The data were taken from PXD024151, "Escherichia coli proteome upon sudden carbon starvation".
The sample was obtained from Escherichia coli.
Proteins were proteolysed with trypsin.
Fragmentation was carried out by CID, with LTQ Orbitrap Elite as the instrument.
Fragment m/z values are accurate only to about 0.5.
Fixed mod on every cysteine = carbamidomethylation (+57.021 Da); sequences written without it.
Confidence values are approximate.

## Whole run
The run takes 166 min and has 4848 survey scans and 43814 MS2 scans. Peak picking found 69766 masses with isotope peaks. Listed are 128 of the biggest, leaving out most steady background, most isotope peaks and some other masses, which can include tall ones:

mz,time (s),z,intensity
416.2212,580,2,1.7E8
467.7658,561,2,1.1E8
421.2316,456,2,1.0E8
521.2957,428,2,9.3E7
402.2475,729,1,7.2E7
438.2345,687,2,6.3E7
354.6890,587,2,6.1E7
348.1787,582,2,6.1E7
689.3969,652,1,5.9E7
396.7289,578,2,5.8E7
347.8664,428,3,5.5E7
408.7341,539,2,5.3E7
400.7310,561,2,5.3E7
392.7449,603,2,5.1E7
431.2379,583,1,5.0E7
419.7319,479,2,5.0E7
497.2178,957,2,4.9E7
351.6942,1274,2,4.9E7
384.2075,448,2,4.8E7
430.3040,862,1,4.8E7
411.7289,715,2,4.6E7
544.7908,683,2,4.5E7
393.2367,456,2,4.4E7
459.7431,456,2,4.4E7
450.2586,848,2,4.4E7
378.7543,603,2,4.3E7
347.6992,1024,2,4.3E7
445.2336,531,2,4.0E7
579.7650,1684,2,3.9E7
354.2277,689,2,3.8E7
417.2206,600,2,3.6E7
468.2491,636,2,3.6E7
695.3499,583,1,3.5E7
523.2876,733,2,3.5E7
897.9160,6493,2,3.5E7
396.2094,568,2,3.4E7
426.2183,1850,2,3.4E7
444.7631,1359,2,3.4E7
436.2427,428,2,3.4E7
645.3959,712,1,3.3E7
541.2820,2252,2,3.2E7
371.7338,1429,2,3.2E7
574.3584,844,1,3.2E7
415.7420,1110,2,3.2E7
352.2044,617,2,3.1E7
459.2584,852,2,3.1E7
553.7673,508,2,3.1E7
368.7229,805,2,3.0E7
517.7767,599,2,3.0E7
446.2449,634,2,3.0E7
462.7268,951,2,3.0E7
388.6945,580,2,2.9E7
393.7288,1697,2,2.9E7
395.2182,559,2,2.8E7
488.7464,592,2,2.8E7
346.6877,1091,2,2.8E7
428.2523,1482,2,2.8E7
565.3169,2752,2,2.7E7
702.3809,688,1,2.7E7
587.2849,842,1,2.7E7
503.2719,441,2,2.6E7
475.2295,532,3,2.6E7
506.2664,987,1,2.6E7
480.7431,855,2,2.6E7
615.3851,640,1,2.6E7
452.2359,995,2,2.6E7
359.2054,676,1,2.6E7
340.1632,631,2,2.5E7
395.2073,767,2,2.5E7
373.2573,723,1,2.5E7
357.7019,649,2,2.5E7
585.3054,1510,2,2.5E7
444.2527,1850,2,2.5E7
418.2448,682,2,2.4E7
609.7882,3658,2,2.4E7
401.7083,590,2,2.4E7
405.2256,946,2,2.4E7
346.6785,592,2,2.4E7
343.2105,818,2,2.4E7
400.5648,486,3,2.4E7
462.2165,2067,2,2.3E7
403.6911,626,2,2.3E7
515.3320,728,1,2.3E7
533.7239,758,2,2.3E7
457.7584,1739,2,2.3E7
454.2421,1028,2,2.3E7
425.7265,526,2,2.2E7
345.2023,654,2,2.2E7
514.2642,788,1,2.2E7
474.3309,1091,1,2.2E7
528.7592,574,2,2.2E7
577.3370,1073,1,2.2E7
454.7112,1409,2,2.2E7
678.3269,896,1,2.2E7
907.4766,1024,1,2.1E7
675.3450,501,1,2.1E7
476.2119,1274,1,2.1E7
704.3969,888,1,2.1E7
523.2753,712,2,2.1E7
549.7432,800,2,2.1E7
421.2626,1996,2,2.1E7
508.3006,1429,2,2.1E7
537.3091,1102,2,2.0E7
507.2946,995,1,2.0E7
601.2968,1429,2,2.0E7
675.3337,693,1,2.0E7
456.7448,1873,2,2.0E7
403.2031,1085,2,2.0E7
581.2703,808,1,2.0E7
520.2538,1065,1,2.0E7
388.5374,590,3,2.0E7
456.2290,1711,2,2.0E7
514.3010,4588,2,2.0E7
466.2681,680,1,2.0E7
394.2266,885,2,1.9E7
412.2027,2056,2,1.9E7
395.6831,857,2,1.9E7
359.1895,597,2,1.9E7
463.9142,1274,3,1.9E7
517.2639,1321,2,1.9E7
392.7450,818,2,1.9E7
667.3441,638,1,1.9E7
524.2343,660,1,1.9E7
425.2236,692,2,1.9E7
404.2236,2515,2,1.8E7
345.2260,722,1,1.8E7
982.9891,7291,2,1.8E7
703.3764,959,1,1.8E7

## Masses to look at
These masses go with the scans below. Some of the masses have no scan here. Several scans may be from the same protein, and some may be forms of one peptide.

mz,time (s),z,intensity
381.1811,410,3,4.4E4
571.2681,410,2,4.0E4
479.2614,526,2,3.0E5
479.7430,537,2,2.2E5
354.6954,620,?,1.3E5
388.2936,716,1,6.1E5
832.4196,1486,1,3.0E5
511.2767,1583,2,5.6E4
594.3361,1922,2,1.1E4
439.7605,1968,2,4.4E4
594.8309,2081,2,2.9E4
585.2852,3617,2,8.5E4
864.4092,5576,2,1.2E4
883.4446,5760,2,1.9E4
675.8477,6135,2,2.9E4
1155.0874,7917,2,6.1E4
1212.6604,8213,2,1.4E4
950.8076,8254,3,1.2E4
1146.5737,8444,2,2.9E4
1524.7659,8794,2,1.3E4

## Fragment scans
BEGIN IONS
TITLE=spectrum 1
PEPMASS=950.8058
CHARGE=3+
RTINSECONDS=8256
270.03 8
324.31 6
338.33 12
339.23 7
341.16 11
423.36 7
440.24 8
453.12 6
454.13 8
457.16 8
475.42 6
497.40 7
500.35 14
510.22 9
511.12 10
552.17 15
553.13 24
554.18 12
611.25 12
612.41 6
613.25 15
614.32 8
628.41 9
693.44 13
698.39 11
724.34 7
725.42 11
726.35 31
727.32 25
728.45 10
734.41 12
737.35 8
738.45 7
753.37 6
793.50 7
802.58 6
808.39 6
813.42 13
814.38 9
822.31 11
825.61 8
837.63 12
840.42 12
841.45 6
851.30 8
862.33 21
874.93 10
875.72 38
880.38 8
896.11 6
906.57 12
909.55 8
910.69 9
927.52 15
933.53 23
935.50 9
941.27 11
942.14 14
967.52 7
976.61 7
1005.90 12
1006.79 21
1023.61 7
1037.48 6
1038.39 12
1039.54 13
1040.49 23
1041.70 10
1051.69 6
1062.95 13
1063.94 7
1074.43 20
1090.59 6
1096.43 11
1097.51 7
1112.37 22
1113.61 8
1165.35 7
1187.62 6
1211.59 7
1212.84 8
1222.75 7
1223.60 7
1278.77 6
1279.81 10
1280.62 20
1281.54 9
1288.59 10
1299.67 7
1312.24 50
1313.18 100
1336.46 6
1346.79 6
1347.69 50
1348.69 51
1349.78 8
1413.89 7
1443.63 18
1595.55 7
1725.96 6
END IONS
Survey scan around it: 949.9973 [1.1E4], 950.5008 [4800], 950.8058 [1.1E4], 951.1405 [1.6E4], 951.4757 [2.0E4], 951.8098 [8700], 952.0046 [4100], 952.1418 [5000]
What it could be:
1. VQPGDMVLLSPACASLDQFKNFEQR | 90%
Protein: UDP-N-acetylmuramoylalanine--D-glutamate ligase (murD, P14900)
Labelled peaks: 1312.24 is y23++, 1040.49 is b10, 1112.37 is y19++, 942.14 is b18++, 1062.95 is y18++, 693.44 is y5, 840.42 is b8, 1005.90 is y17++, 611.25 is b6-NH3, 1096.43 is y8, 822.31 is b8-H2O or y13++, 935.50 is b9-H2O, 628.41 is b6, 1097.51 is y8 13C, 1211.59 is y9, 497.40 is b5, 1023.61 is b10-NH3, 841.45 is b8 13C, 612.41 is b6-NH3 13C

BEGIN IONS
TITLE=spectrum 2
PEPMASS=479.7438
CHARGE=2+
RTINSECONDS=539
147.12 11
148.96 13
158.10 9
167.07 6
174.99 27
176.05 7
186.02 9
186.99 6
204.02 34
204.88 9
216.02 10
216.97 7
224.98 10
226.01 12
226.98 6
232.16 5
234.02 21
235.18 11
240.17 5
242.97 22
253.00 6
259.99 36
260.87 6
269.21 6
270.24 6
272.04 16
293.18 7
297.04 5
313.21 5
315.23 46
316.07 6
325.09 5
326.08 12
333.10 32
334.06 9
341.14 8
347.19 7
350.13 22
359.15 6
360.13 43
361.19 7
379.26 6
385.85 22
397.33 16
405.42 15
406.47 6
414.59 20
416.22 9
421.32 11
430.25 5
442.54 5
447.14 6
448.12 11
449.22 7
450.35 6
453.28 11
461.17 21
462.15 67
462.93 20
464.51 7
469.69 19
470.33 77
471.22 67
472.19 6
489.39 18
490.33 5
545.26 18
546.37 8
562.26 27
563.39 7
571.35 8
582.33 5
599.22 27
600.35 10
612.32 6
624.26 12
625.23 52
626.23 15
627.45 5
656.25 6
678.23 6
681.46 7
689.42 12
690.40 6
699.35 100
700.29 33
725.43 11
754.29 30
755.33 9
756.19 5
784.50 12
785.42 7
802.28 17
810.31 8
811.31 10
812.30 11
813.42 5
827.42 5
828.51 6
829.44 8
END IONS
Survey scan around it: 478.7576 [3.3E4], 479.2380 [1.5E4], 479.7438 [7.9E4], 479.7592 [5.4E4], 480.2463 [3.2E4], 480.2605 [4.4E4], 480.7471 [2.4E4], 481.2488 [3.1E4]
What it could be:
1. MQHNTLSK | 99%
Protein: Inner membrane transport protein YhjV (yhjV, P37660)
Labelled peaks: 699.35 is y6, 470.33 is precursor-H2O++, 259.99 is b2, 700.29 is y6 13C, 562.26 is y5, 242.97 is b2-NH3, 350.13 is y6++, 234.02 is y2, 545.26 is y5-NH3, 147.12 is y1, 725.43 is b6, 812.30 is b7, 448.12 is y4, 810.31 is y7-NH3, 546.37 is y5-NH3 13C, 563.39 is y5 13C, 347.19 is y3, 612.32 is b5, 430.25 is y4-H2O, 232.16 is a2, 827.42 is y7, 813.42 is b7 13C

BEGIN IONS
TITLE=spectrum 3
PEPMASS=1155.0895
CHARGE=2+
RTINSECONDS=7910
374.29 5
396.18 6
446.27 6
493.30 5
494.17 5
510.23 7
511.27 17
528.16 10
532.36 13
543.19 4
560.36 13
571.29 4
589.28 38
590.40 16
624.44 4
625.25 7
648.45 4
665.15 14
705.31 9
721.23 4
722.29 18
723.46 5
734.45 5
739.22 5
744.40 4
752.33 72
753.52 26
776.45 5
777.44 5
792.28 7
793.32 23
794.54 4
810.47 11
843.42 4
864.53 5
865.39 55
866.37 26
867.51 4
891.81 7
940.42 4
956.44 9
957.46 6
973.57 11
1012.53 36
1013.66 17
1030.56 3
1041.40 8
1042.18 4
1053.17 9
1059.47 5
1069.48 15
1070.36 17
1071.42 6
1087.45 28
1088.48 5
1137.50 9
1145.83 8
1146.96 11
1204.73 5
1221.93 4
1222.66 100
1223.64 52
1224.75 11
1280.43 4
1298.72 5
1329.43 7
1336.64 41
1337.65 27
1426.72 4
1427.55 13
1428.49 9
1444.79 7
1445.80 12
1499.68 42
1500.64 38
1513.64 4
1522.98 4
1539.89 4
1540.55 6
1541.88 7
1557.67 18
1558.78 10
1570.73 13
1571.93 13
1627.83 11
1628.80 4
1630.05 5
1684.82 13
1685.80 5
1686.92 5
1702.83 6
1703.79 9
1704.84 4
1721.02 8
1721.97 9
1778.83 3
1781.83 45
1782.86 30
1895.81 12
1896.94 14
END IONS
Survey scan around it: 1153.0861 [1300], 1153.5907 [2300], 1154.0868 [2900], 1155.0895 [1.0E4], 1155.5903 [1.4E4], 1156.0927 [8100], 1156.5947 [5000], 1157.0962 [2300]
What it could be:
1. QVADNPGGAYNPLFLYGGTGLGK | 99%
Protein: Chromosomal replication initiator protein DnaA (dnaA, P03004)
Labelled peaks: 1222.66 is y12, 752.33 is y8, 865.39 is y9, 1223.64 is y12 13C, 1781.83 is y18, 1499.68 is y14, 1336.64 is y13, 589.28 is y7, 1500.64 is y14 13C, 1012.53 is y10, 1782.86 is y18 13C, 1087.45 is b11, 1337.65 is y13 13C, 866.37 is y9 13C, 753.52 is y8 13C, 793.32 is b9-NH3, 722.29 is b8-NH3, 1557.67 is b15, 1070.36 is b11-NH3, 1013.66 is y10 13C, 511.27 is b5-NH3, 590.40 is y7 13C, 1069.48 is b11-H2O, 1896.94 is y19 13C, 665.15 is b7-NH3, 532.36 is y6, 1684.82 is y17, 1570.73 is y15, 1571.93 is y15 13C, 1427.55 is b14-NH3, 1895.81 is y19, 1146.96 is precursor-NH3++, 810.47 is b9, 1627.83 is y16, 973.57 is b10, 528.16 is b5, 1558.78 is b15 13C, 1703.79 is b16-NH3, 1428.49 is b14-NH3 13C, 956.44 is b10-NH3, 1041.40 is y21++, 792.28 is b9-H2O, 625.25 is b6, 510.23 is b5-H2O, 396.18 is b4-H2O, 1071.42 is b11-NH3 13C, 1702.83 is b16-H2O, 957.46 is b10-NH3 13C, 739.22 is b8, 1685.80 is y17 13C, 723.46 is b8-NH3 13C, 374.29 is y4, 1204.73 is y12-H2O, 1088.48 is b11 13C, 1059.47 is a11, 1704.84 is b16-NH3 13C, 1426.72 is b14-H2O, 1280.43 is b13-NH3, 721.23 is b8-H2O, 571.29 is y7-H2O, 1628.80 is y16 13C

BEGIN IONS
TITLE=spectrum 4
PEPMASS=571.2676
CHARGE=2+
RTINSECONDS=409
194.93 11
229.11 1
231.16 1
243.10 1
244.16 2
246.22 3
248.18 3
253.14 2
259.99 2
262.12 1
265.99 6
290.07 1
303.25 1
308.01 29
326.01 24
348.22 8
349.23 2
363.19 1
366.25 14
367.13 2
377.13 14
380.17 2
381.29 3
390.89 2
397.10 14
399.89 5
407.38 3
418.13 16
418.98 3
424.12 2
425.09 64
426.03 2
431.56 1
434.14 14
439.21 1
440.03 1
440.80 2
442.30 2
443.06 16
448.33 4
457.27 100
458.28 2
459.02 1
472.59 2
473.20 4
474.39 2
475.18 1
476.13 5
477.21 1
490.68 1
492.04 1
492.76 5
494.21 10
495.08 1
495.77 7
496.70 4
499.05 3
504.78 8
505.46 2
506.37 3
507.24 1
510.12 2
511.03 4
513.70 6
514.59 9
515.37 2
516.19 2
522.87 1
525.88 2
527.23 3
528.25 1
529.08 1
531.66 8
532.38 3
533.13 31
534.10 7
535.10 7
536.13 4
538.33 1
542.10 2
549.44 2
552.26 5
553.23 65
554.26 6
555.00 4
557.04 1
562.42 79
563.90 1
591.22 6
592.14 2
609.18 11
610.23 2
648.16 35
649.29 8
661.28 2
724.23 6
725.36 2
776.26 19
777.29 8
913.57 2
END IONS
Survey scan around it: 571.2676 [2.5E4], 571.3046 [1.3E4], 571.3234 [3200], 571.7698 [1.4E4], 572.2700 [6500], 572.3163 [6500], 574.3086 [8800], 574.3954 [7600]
What it could be:
1. LDHKDDRQD | 99%
Protein: UPF0716 protein FxsA (fxsA, P37147)
Labelled peaks: 457.27 is y7++, 562.42 is precursor-H2O++, 648.16 is y5, 533.13 is y4, 776.26 is y6, 418.13 is y3, 366.25 is b3, 609.18 is b5, 494.21 is b4, 514.59 is y8++, 649.29 is y5 13C, 777.29 is y6 13C, 504.78 is b8++, 534.10 is y4 13C, 724.23 is b6, 591.22 is b5-H2O, 476.13 is b4-H2O, 418.98 is y3 13C, 610.23 is b5 13C, 367.13 is b3 13C, 725.36 is b6 13C, 495.08 is b4 13C

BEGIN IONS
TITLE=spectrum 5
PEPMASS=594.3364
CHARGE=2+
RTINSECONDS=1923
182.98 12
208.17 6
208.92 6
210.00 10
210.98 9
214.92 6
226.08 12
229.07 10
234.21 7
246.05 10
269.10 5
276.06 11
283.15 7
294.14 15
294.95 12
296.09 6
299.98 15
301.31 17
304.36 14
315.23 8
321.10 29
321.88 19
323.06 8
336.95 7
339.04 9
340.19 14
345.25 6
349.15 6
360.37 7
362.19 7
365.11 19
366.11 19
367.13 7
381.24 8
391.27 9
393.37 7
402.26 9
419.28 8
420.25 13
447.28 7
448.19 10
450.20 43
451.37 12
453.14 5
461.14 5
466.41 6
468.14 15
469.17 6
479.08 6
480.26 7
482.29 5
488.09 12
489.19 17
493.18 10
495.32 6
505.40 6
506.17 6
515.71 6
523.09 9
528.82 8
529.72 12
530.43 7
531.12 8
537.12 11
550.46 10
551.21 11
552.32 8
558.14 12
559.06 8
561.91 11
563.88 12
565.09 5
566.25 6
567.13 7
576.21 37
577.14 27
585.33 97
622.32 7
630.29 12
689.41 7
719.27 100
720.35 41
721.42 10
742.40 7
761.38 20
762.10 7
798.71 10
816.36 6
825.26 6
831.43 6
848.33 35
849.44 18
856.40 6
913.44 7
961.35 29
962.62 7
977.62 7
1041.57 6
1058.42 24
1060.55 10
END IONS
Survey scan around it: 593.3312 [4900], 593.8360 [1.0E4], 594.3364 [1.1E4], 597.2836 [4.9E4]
What it could be:
1. KPIEPVYANR selected as M+1 | 99%
Protein: Uncharacterized protein YibQ (yibQ, P37691)
Labelled peaks: 719.27 is y6, 450.20 is b4-H2O, 720.35 is y6 13C, 848.33 is y7, 321.10 is b3-H2O, 961.35 is y8, 1058.42 is y9, 849.44 is y7 13C, 468.14 is b4, 529.72 is y9++, 226.08 is b2, 451.37 is b4-H2O 13C, 339.04 is b3, 523.09 is y4, 622.32 is y5, 469.17 is b4 13C, 208.17 is b2-H2O, 208.92 is b2-NH3

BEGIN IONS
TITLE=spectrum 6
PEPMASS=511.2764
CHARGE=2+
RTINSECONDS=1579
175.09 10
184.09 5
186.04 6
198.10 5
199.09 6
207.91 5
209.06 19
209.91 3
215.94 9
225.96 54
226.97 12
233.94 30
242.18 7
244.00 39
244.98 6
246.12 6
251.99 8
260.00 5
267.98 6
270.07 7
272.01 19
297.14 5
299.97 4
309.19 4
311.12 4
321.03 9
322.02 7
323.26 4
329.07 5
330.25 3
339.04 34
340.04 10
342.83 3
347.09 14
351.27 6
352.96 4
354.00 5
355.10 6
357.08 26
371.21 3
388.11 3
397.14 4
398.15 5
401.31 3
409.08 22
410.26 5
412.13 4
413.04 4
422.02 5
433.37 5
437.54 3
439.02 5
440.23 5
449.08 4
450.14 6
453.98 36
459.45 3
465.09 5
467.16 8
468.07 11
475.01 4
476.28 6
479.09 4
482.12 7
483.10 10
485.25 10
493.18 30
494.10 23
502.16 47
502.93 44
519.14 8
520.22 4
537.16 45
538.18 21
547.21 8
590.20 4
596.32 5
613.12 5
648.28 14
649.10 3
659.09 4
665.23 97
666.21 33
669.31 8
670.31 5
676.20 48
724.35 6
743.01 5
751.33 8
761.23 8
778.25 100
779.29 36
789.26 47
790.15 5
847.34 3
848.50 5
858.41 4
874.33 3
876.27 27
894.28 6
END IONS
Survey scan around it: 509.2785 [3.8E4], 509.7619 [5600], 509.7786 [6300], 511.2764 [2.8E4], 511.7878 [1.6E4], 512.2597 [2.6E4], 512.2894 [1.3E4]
What it could be:
1. DKLQQYAR | 99%
Protein: Bifunctional protein Aas (aas, P31119)
Labelled peaks: 778.25 is y6, 665.23 is y5, 225.96 is b2-H2O, 502.16 is precursor-H2O++, 537.16 is y4, 244.00 is b2, 779.29 is y6 13C, 453.98 is y7++, 339.04 is b3-H2O, 666.21 is y5 13C, 357.08 is b3, 409.08 is y3, 538.18 is y4 13C, 648.28 is y5-NH3, 468.07 is b4-NH3, 175.09 is y1, 485.25 is b4, 215.94 is a2, 761.23 is y6-NH3, 467.16 is b4-H2O, 246.12 is y2, 329.07 is a3, 410.26 is y3 13C, 847.34 is b7, 649.10 is y5-NH3 13C

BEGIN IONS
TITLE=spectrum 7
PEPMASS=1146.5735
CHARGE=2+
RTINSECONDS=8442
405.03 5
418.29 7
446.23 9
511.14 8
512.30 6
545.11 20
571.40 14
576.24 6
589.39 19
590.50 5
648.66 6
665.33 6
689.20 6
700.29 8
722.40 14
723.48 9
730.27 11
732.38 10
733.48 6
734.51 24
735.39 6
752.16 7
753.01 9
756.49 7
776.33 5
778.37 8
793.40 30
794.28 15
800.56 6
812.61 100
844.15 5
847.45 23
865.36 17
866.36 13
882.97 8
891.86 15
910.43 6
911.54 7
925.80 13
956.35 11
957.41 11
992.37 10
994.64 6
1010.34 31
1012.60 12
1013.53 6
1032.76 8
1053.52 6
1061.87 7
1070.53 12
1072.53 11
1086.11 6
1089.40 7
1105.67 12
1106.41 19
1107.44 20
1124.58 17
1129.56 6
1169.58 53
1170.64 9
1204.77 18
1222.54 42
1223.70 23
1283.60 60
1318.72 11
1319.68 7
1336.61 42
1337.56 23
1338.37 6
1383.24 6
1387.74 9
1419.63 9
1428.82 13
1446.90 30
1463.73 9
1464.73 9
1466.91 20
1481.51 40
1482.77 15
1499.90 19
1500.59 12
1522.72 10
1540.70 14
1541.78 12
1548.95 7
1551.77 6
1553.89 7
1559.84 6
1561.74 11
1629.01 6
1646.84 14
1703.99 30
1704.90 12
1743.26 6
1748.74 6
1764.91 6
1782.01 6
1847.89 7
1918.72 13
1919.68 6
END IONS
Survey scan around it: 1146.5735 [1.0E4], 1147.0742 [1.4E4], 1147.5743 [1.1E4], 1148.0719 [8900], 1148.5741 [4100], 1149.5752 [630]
Compared with scan 3, this peptide measures about 17.03 Da lighter. The peaks in common include scan 3's y7, y9, y10, y12, y13, y14 and y18. Moved by the same mass: scan 3's b5 to 511.14, b8 to 722.40, b9 to 793.40, b10 to 956.35, b11 to 1070.53.
What it could be:
1. [Gln->pyro-Glu]-QVADNPGGAYNPLFLYGGTGLGK | 99%
Protein: Chromosomal replication initiator protein DnaA (dnaA, P03004)
Labelled peaks: 1336.61 is y13, 1222.54 is y12, 793.40 is b9, 1703.99 is b16, 734.51 is y8-H2O, 1337.56 is y13 13C, 1223.70 is y12 13C, 847.45 is y9-H2O, 1499.90 is y14, 589.39 is y7, 1204.77 is y12-H2O, 865.36 is y9, 794.28 is b9 13C, 1482.77 is y14-NH3, 1540.70 is b15, 571.40 is y7-H2O, 722.40 is b8, 1704.90 is b16 13C, 1070.53 is b11, 1012.60 is y10, 1541.78 is b15 13C, 1318.72 is y13-H2O, 956.35 is b10, 1522.72 is b15-H2O, 511.14 is b5, 1553.89 is y15-NH3, 1013.53 is y10 13C, 1053.52 is b11-NH3, 994.64 is y10-H2O, 1782.01 is y18, 1764.91 is y18-NH3, 665.33 is b7, 776.33 is b9-NH3

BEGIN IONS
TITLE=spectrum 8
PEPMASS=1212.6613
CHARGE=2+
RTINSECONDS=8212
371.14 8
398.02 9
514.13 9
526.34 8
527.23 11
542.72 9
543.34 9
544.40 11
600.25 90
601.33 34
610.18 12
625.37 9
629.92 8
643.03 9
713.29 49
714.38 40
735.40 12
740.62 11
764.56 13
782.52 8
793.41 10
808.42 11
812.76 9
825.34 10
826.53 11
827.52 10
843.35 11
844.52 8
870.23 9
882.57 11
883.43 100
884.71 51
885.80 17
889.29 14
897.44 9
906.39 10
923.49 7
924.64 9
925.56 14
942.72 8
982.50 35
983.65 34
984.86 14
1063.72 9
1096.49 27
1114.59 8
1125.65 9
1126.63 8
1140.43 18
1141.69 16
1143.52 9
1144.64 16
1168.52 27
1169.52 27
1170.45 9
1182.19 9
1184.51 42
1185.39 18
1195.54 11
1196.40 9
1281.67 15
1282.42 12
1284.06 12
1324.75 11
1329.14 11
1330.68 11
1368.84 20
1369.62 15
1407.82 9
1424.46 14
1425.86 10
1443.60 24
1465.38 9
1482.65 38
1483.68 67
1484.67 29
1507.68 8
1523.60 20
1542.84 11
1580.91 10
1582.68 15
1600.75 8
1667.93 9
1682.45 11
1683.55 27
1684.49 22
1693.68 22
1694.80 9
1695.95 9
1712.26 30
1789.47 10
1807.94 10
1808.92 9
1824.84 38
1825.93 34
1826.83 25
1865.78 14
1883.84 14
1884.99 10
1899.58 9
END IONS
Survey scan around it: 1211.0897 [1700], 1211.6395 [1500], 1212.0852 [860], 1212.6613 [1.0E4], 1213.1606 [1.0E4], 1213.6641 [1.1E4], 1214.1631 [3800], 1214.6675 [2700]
What it could be:
1. VVEDVSLTVNSGEIVGLLGPNGAGK | 99%
Protein: Lipopolysaccharide export system ATP-binding protein LptB (lptB, P0A9V3)
Labelled peaks: 883.43 is y10, 600.25 is y7, 713.29 is y8, 1824.84 is b18, 1482.65 is y16, 982.50 is y11, 1825.93 is b18 13C, 601.33 is y7 13C, 1368.84 is y15, 1281.67 is y14, 826.53 is y9, 843.35 is b8, 808.42 is y9-H2O, 1807.94 is b18-NH3, 825.34 is b8-H2O, 1808.92 is b18-NH3 13C, 514.13 is a5, 1143.52 is b11, 543.34 is y6, 1125.65 is b11-H2O, 844.52 is b8 13C

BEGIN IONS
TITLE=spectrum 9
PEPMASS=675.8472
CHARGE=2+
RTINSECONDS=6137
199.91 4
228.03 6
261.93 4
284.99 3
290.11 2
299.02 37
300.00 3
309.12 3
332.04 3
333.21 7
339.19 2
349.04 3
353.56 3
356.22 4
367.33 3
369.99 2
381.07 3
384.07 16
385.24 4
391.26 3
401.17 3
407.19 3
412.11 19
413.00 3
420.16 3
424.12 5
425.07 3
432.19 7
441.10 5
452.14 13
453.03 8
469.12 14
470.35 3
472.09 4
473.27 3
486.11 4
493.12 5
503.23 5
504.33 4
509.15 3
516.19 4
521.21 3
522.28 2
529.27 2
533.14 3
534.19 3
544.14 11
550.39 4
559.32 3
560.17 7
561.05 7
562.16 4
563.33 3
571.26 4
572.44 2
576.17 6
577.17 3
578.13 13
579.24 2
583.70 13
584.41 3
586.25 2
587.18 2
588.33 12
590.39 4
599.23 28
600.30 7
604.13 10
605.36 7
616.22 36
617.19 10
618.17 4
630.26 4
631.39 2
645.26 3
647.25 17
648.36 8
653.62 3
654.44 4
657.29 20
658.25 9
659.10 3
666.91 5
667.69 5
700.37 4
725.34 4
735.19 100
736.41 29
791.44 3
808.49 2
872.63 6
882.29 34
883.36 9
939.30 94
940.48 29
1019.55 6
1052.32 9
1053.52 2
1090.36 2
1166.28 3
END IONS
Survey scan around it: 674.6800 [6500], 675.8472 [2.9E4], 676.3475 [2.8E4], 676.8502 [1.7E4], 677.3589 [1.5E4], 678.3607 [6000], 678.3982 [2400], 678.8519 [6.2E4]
What it could be:
1. AINIGFPNAYDR | 99%
Protein: Putative L,D-transpeptidase YafK (yafK, P0AAA0)
Labelled peaks: 735.19 is y6, 939.30 is y8, 299.02 is b3, 616.22 is b6, 882.29 is y7, 940.48 is y8 13C, 599.23 is b6-NH3, 412.11 is b4, 384.07 is a4, 469.12 is b5, 452.14 is b5-NH3, 583.70 is y10++, 617.19 is b6 13C, 1052.32 is y9, 883.36 is y7 13C, 453.03 is y3, 600.30 is b6-NH3 13C, 413.00 is b4 13C, 290.11 is y2

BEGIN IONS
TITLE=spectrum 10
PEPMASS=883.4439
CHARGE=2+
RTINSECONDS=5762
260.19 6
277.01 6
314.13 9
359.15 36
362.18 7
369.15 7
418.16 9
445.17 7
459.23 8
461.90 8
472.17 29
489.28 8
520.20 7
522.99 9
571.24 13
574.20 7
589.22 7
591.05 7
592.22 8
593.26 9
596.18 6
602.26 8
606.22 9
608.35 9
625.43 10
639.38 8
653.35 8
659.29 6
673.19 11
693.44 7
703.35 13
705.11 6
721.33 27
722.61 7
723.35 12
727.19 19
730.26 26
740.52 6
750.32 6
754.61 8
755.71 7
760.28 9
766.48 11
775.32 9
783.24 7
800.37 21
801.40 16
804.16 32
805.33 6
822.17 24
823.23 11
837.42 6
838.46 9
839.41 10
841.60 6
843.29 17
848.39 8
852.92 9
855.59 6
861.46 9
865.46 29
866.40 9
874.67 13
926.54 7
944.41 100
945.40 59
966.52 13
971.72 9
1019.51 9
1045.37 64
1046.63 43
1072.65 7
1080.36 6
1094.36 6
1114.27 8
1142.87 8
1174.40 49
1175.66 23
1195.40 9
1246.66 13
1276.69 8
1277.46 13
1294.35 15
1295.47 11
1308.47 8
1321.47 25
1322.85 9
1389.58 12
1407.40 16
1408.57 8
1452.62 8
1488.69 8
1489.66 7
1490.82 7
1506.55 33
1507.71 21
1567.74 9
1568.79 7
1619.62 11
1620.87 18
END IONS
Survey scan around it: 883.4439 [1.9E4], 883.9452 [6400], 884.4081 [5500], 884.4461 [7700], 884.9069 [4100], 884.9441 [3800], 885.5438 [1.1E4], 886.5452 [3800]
What it could be:
1. VVDMM[Oxidation]ETGSNDVLVIK | 90%
2. VVDM[Oxidation]METGSNDVLVIK | 5%
The peaks do not settle the modification site.
Protein: Ribosome maturation factor RimM (rimM, P0A7X8)
Labelled peaks (best match): 944.41 is y9, 1045.37 is y10, 945.40 is y9 13C, 1174.40 is y11, 359.15 is y3, 1506.55 is b14, 804.16 is b7-H2O, 472.17 is y4, 1321.47 is y12, 822.17 is b7, 1507.71 is b14 13C, 800.37 is y7, 727.19 is y13++, 1407.40 is b13, 1294.35 is b12, 571.24 is y5, 1295.47 is b12 13C, 1619.62 is b15, 823.23 is b7 13C, 314.13 is b3, 775.32 is y14-H2O++, 1195.40 is b11, 1452.62 is y13, 1408.57 is b13 13C, 592.22 is b5, 783.24 is y7-NH3, 445.17 is b4, 574.20 is b5-H2O, 1080.36 is b10, 805.33 is b7-H2O 13C

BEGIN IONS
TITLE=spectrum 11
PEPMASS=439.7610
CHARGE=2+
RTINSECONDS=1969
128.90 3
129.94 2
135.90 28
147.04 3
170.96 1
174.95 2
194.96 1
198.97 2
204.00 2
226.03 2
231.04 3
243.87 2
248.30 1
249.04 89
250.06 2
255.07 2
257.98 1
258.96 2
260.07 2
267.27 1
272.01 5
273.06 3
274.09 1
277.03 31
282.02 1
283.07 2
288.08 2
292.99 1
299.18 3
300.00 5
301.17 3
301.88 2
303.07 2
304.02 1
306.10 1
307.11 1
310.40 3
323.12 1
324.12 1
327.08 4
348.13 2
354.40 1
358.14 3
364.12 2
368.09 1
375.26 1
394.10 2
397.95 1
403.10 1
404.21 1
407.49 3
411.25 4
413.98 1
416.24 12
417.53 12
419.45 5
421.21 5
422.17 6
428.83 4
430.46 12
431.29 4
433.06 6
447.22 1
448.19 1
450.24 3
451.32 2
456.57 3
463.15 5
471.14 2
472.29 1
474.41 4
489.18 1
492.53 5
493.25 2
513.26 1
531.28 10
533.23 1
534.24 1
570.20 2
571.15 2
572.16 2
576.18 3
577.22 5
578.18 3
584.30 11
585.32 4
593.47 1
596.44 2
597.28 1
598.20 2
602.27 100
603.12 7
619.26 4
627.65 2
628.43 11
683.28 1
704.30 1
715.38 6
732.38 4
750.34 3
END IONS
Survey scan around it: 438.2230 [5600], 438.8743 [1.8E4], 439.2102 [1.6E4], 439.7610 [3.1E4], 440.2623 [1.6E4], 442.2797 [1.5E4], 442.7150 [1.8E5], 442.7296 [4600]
What it could be:
1. YLADRLK | 99%
Protein: Methylglyoxal synthase (mgsA, P0A732)
Labelled peaks: 602.27 is y5, 249.04 is a2, 277.03 is b2, 416.24 is y3, 430.46 is precursor-H2O++, 584.30 is y5-H2O, 531.28 is y4, 603.12 is y5 13C, 463.15 is b4, 732.38 is b6, 619.26 is b5, 147.04 is y1, 348.13 is b3

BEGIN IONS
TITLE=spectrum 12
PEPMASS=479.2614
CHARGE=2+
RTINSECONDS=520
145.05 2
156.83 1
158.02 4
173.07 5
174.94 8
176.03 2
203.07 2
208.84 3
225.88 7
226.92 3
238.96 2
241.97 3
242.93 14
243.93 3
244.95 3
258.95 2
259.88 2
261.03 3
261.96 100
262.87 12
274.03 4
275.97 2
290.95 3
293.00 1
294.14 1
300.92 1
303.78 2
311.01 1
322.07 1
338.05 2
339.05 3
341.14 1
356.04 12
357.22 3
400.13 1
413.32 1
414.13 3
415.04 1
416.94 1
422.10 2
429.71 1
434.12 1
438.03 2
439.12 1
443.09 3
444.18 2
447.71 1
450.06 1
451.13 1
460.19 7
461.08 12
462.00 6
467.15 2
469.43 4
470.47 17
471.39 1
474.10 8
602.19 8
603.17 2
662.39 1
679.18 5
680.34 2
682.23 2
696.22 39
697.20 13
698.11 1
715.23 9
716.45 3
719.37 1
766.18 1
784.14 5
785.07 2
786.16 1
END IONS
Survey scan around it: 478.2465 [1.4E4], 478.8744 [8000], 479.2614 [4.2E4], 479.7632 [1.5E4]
What it could be:
1. NQLKPDSR | 99%
Protein: Putative L,D-transpeptidase YafK (yafK, P0AAA0)
Labelled peaks: 261.96 is y2, 696.22 is b6, 242.93 is b2, 697.20 is b6 13C, 356.04 is b3, 715.23 is y6, 602.19 is y5, 474.10 is y4, 174.94 is y1, 225.88 is b2-NH3, 679.18 is b6-NH3, 158.02 is y1-NH3, 244.95 is y2-NH3, 339.05 is b3-NH3, 357.22 is b3 13C, 603.17 is y5 13C, 467.15 is b4-NH3, 680.34 is b6-NH3 13C

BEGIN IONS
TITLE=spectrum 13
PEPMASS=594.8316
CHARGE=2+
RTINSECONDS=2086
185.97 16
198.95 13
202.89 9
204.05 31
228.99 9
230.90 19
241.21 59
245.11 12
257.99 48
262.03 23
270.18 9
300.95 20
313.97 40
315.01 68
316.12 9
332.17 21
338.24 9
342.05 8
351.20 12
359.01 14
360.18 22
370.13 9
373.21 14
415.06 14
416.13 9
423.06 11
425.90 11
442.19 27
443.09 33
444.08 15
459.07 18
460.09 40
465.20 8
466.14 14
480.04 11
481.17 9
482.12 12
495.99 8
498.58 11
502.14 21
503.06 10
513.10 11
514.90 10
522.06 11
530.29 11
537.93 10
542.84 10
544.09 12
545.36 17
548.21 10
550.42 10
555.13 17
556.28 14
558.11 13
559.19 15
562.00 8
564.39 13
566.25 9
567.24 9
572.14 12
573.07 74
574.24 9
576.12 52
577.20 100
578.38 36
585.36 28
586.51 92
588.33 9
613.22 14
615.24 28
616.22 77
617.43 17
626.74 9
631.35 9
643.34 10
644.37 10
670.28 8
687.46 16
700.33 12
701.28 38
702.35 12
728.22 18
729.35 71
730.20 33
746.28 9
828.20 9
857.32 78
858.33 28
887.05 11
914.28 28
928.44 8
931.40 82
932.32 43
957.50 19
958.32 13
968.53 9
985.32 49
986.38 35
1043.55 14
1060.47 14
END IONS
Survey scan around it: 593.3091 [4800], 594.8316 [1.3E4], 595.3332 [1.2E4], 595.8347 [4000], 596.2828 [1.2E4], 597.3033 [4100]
What it could be:
1. TRPFNIQQGK | 99%
Protein: Antitoxin PrlF (prlF, P15373)
Labelled peaks: 931.40 is y8, 857.32 is b7, 616.22 is b5, 573.07 is y5, 729.35 is b6, 985.32 is b8, 257.99 is b2, 932.32 is y8 13C, 460.09 is y4, 313.97 is y3-H2O, 986.38 is b8 13C, 730.20 is b6 13C, 204.05 is y2, 858.33 is b7 13C, 332.17 is y3, 502.14 is b4, 185.97 is y2-H2O, 466.14 is y8++, 574.24 is y5 13C

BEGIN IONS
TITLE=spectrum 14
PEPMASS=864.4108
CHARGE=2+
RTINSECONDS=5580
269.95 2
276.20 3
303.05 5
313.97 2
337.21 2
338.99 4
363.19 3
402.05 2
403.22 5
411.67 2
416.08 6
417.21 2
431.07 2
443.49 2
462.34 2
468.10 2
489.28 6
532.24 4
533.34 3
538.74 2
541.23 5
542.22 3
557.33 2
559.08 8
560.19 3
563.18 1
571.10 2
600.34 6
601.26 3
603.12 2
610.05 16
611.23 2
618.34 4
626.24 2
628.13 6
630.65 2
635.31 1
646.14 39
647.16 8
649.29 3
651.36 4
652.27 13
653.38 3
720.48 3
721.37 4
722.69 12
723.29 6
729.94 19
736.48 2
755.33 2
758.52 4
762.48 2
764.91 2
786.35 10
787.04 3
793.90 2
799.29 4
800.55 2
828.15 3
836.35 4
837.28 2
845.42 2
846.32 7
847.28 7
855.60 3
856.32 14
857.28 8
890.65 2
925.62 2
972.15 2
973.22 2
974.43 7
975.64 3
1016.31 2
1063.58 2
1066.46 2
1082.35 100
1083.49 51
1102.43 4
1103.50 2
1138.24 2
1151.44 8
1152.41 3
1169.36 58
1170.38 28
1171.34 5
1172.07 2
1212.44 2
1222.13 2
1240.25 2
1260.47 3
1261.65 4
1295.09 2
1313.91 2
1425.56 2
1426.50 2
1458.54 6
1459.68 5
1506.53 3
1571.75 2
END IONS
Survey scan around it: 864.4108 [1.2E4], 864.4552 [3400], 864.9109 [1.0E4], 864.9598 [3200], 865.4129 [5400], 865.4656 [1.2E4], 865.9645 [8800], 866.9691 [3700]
What it could be:
1. [Gln->pyro-Glu]-QGDFKSPEGFYSVQR | 99%
Protein: Putative L,D-transpeptidase YafK (yafK, P0AAA0)
Labelled peaks: 1082.35 is y9, 1169.36 is y10, 1083.49 is y9 13C, 646.14 is b6, 1170.38 is y10 13C, 856.32 is y7, 652.27 is y5, 722.69 is y12++, 647.16 is b6 13C, 559.08 is b5, 857.28 is y7 13C, 1151.44 is y10-H2O, 628.13 is b6-H2O, 489.28 is y4, 303.05 is y2, 541.23 is b5-H2O, 799.29 is y6, 560.19 is b5 13C, 649.29 is y11++, 653.38 is y5 13C, 1426.50 is y12-H2O, 431.07 is b4, 1425.56 is b13, 402.05 is y3

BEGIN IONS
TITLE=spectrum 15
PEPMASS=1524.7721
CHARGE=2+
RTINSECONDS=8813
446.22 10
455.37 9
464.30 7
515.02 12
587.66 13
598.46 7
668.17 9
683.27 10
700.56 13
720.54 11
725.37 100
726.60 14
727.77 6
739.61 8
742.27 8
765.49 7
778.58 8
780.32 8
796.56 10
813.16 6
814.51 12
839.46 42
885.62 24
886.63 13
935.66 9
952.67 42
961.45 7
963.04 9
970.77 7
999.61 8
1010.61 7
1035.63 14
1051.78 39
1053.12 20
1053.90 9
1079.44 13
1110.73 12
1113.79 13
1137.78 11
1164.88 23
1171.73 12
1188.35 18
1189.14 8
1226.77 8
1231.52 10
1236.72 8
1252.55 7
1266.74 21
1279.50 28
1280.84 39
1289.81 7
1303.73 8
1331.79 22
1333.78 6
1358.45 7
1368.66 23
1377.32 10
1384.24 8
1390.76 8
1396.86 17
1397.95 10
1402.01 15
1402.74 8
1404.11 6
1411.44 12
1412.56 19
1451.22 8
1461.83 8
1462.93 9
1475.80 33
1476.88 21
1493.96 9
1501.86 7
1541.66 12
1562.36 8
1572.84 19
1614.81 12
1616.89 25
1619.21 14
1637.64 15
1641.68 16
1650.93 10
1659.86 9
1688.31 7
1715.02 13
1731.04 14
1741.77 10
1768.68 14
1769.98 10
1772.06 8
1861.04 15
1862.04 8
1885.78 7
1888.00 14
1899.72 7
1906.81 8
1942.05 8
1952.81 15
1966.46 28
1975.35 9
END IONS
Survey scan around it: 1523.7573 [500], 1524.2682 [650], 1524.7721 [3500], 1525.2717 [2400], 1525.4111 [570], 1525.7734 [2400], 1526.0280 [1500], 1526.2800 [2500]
What it could be: not identified

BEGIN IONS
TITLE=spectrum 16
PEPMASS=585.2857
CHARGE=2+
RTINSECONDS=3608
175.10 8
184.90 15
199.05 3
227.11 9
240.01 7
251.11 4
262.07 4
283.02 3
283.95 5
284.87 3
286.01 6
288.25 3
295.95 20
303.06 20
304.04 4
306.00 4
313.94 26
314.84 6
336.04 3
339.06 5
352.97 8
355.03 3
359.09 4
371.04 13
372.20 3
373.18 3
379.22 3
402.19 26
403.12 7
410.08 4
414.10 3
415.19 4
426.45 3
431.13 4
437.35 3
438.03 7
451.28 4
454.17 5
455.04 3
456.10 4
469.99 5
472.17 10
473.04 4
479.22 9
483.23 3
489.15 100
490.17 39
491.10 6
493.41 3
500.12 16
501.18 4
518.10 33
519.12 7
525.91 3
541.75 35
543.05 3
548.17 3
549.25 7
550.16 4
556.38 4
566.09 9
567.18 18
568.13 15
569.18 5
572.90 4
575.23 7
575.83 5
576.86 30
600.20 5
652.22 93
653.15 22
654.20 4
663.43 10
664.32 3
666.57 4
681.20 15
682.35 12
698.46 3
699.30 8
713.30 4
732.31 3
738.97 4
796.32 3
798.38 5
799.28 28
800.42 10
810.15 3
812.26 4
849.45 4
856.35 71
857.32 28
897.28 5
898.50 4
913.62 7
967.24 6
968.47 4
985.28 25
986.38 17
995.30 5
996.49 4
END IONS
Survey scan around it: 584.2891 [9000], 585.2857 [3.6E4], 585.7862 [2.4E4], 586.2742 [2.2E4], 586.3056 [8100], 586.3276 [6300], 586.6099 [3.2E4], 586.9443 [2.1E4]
Against scan 14, this peptide measures about 558.25 Da lighter. The peaks in common include that scan's y2, y3, y4, y5, y6 and y7.
What it could be:
1. SPEGFYSVQR | 99%
Protein: Putative L,D-transpeptidase YafK (yafK, P0AAA0)
Labelled peaks: 489.15 is y4, 652.22 is y5, 856.35 is y7, 490.17 is y4 13C, 541.75 is y9++, 518.10 is b5, 799.28 is y6, 857.32 is y7 13C, 313.94 is b3, 402.19 is y3, 985.28 is y8, 653.15 is y5 13C, 303.06 is y2, 295.95 is b3-H2O, 986.38 is y8 13C, 500.12 is b5-H2O, 681.20 is b6, 184.90 is b2, 371.04 is b4, 800.42 is y6 13C, 472.17 is y4-NH3, 352.97 is b4-H2O, 175.10 is y1, 403.12 is y3 13C, 519.12 is b5 13C, 995.30 is b9, 501.18 is b5-H2O 13C, 996.49 is b9 13C, 473.04 is y4-NH3 13C, 372.20 is b4 13C

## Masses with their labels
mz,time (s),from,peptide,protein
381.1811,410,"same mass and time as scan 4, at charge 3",LDHKDDRQD,fxsA
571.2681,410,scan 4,LDHKDDRQD,fxsA
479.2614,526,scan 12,NQLKPDSR,yafK
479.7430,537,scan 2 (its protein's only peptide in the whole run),MQHNTLSK,yhjV (rests on one peptide)
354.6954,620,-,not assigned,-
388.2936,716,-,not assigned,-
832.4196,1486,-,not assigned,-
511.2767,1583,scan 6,DKLQQYAR,aas
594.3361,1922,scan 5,KPIEPVYANR selected as M+1,yibQ
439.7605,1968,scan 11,YLADRLK,mgsA
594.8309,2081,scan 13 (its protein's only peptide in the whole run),TRPFNIQQGK,prlF (rests on one peptide)
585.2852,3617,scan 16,SPEGFYSVQR,yafK
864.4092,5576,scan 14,[Gln->pyro-Glu]-QGDFKSPEGFYSVQR,yafK
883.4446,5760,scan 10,VVDMM[Oxidation]ETGSNDVLVIK (site uncertain),rimM
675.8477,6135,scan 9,AINIGFPNAYDR,yafK
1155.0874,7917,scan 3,QVADNPGGAYNPLFLYGGTGLGK,dnaA
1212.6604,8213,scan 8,VVEDVSLTVNSGEIVGLLGPNGAGK,lptB
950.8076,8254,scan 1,VQPGDMVLLSPACASLDQFKNFEQR,murD
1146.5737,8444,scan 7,[Gln->pyro-Glu]-QVADNPGGAYNPLFLYGGTGLGK,dnaA
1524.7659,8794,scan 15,not assigned,-

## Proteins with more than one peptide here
- Scans 9, 12, 14 and 16: 4 peptides of Putative L,D-transpeptidase YafK (yafK, P0AAA0). These scans cover residues 86-108 and 112-123 of its 246 residues.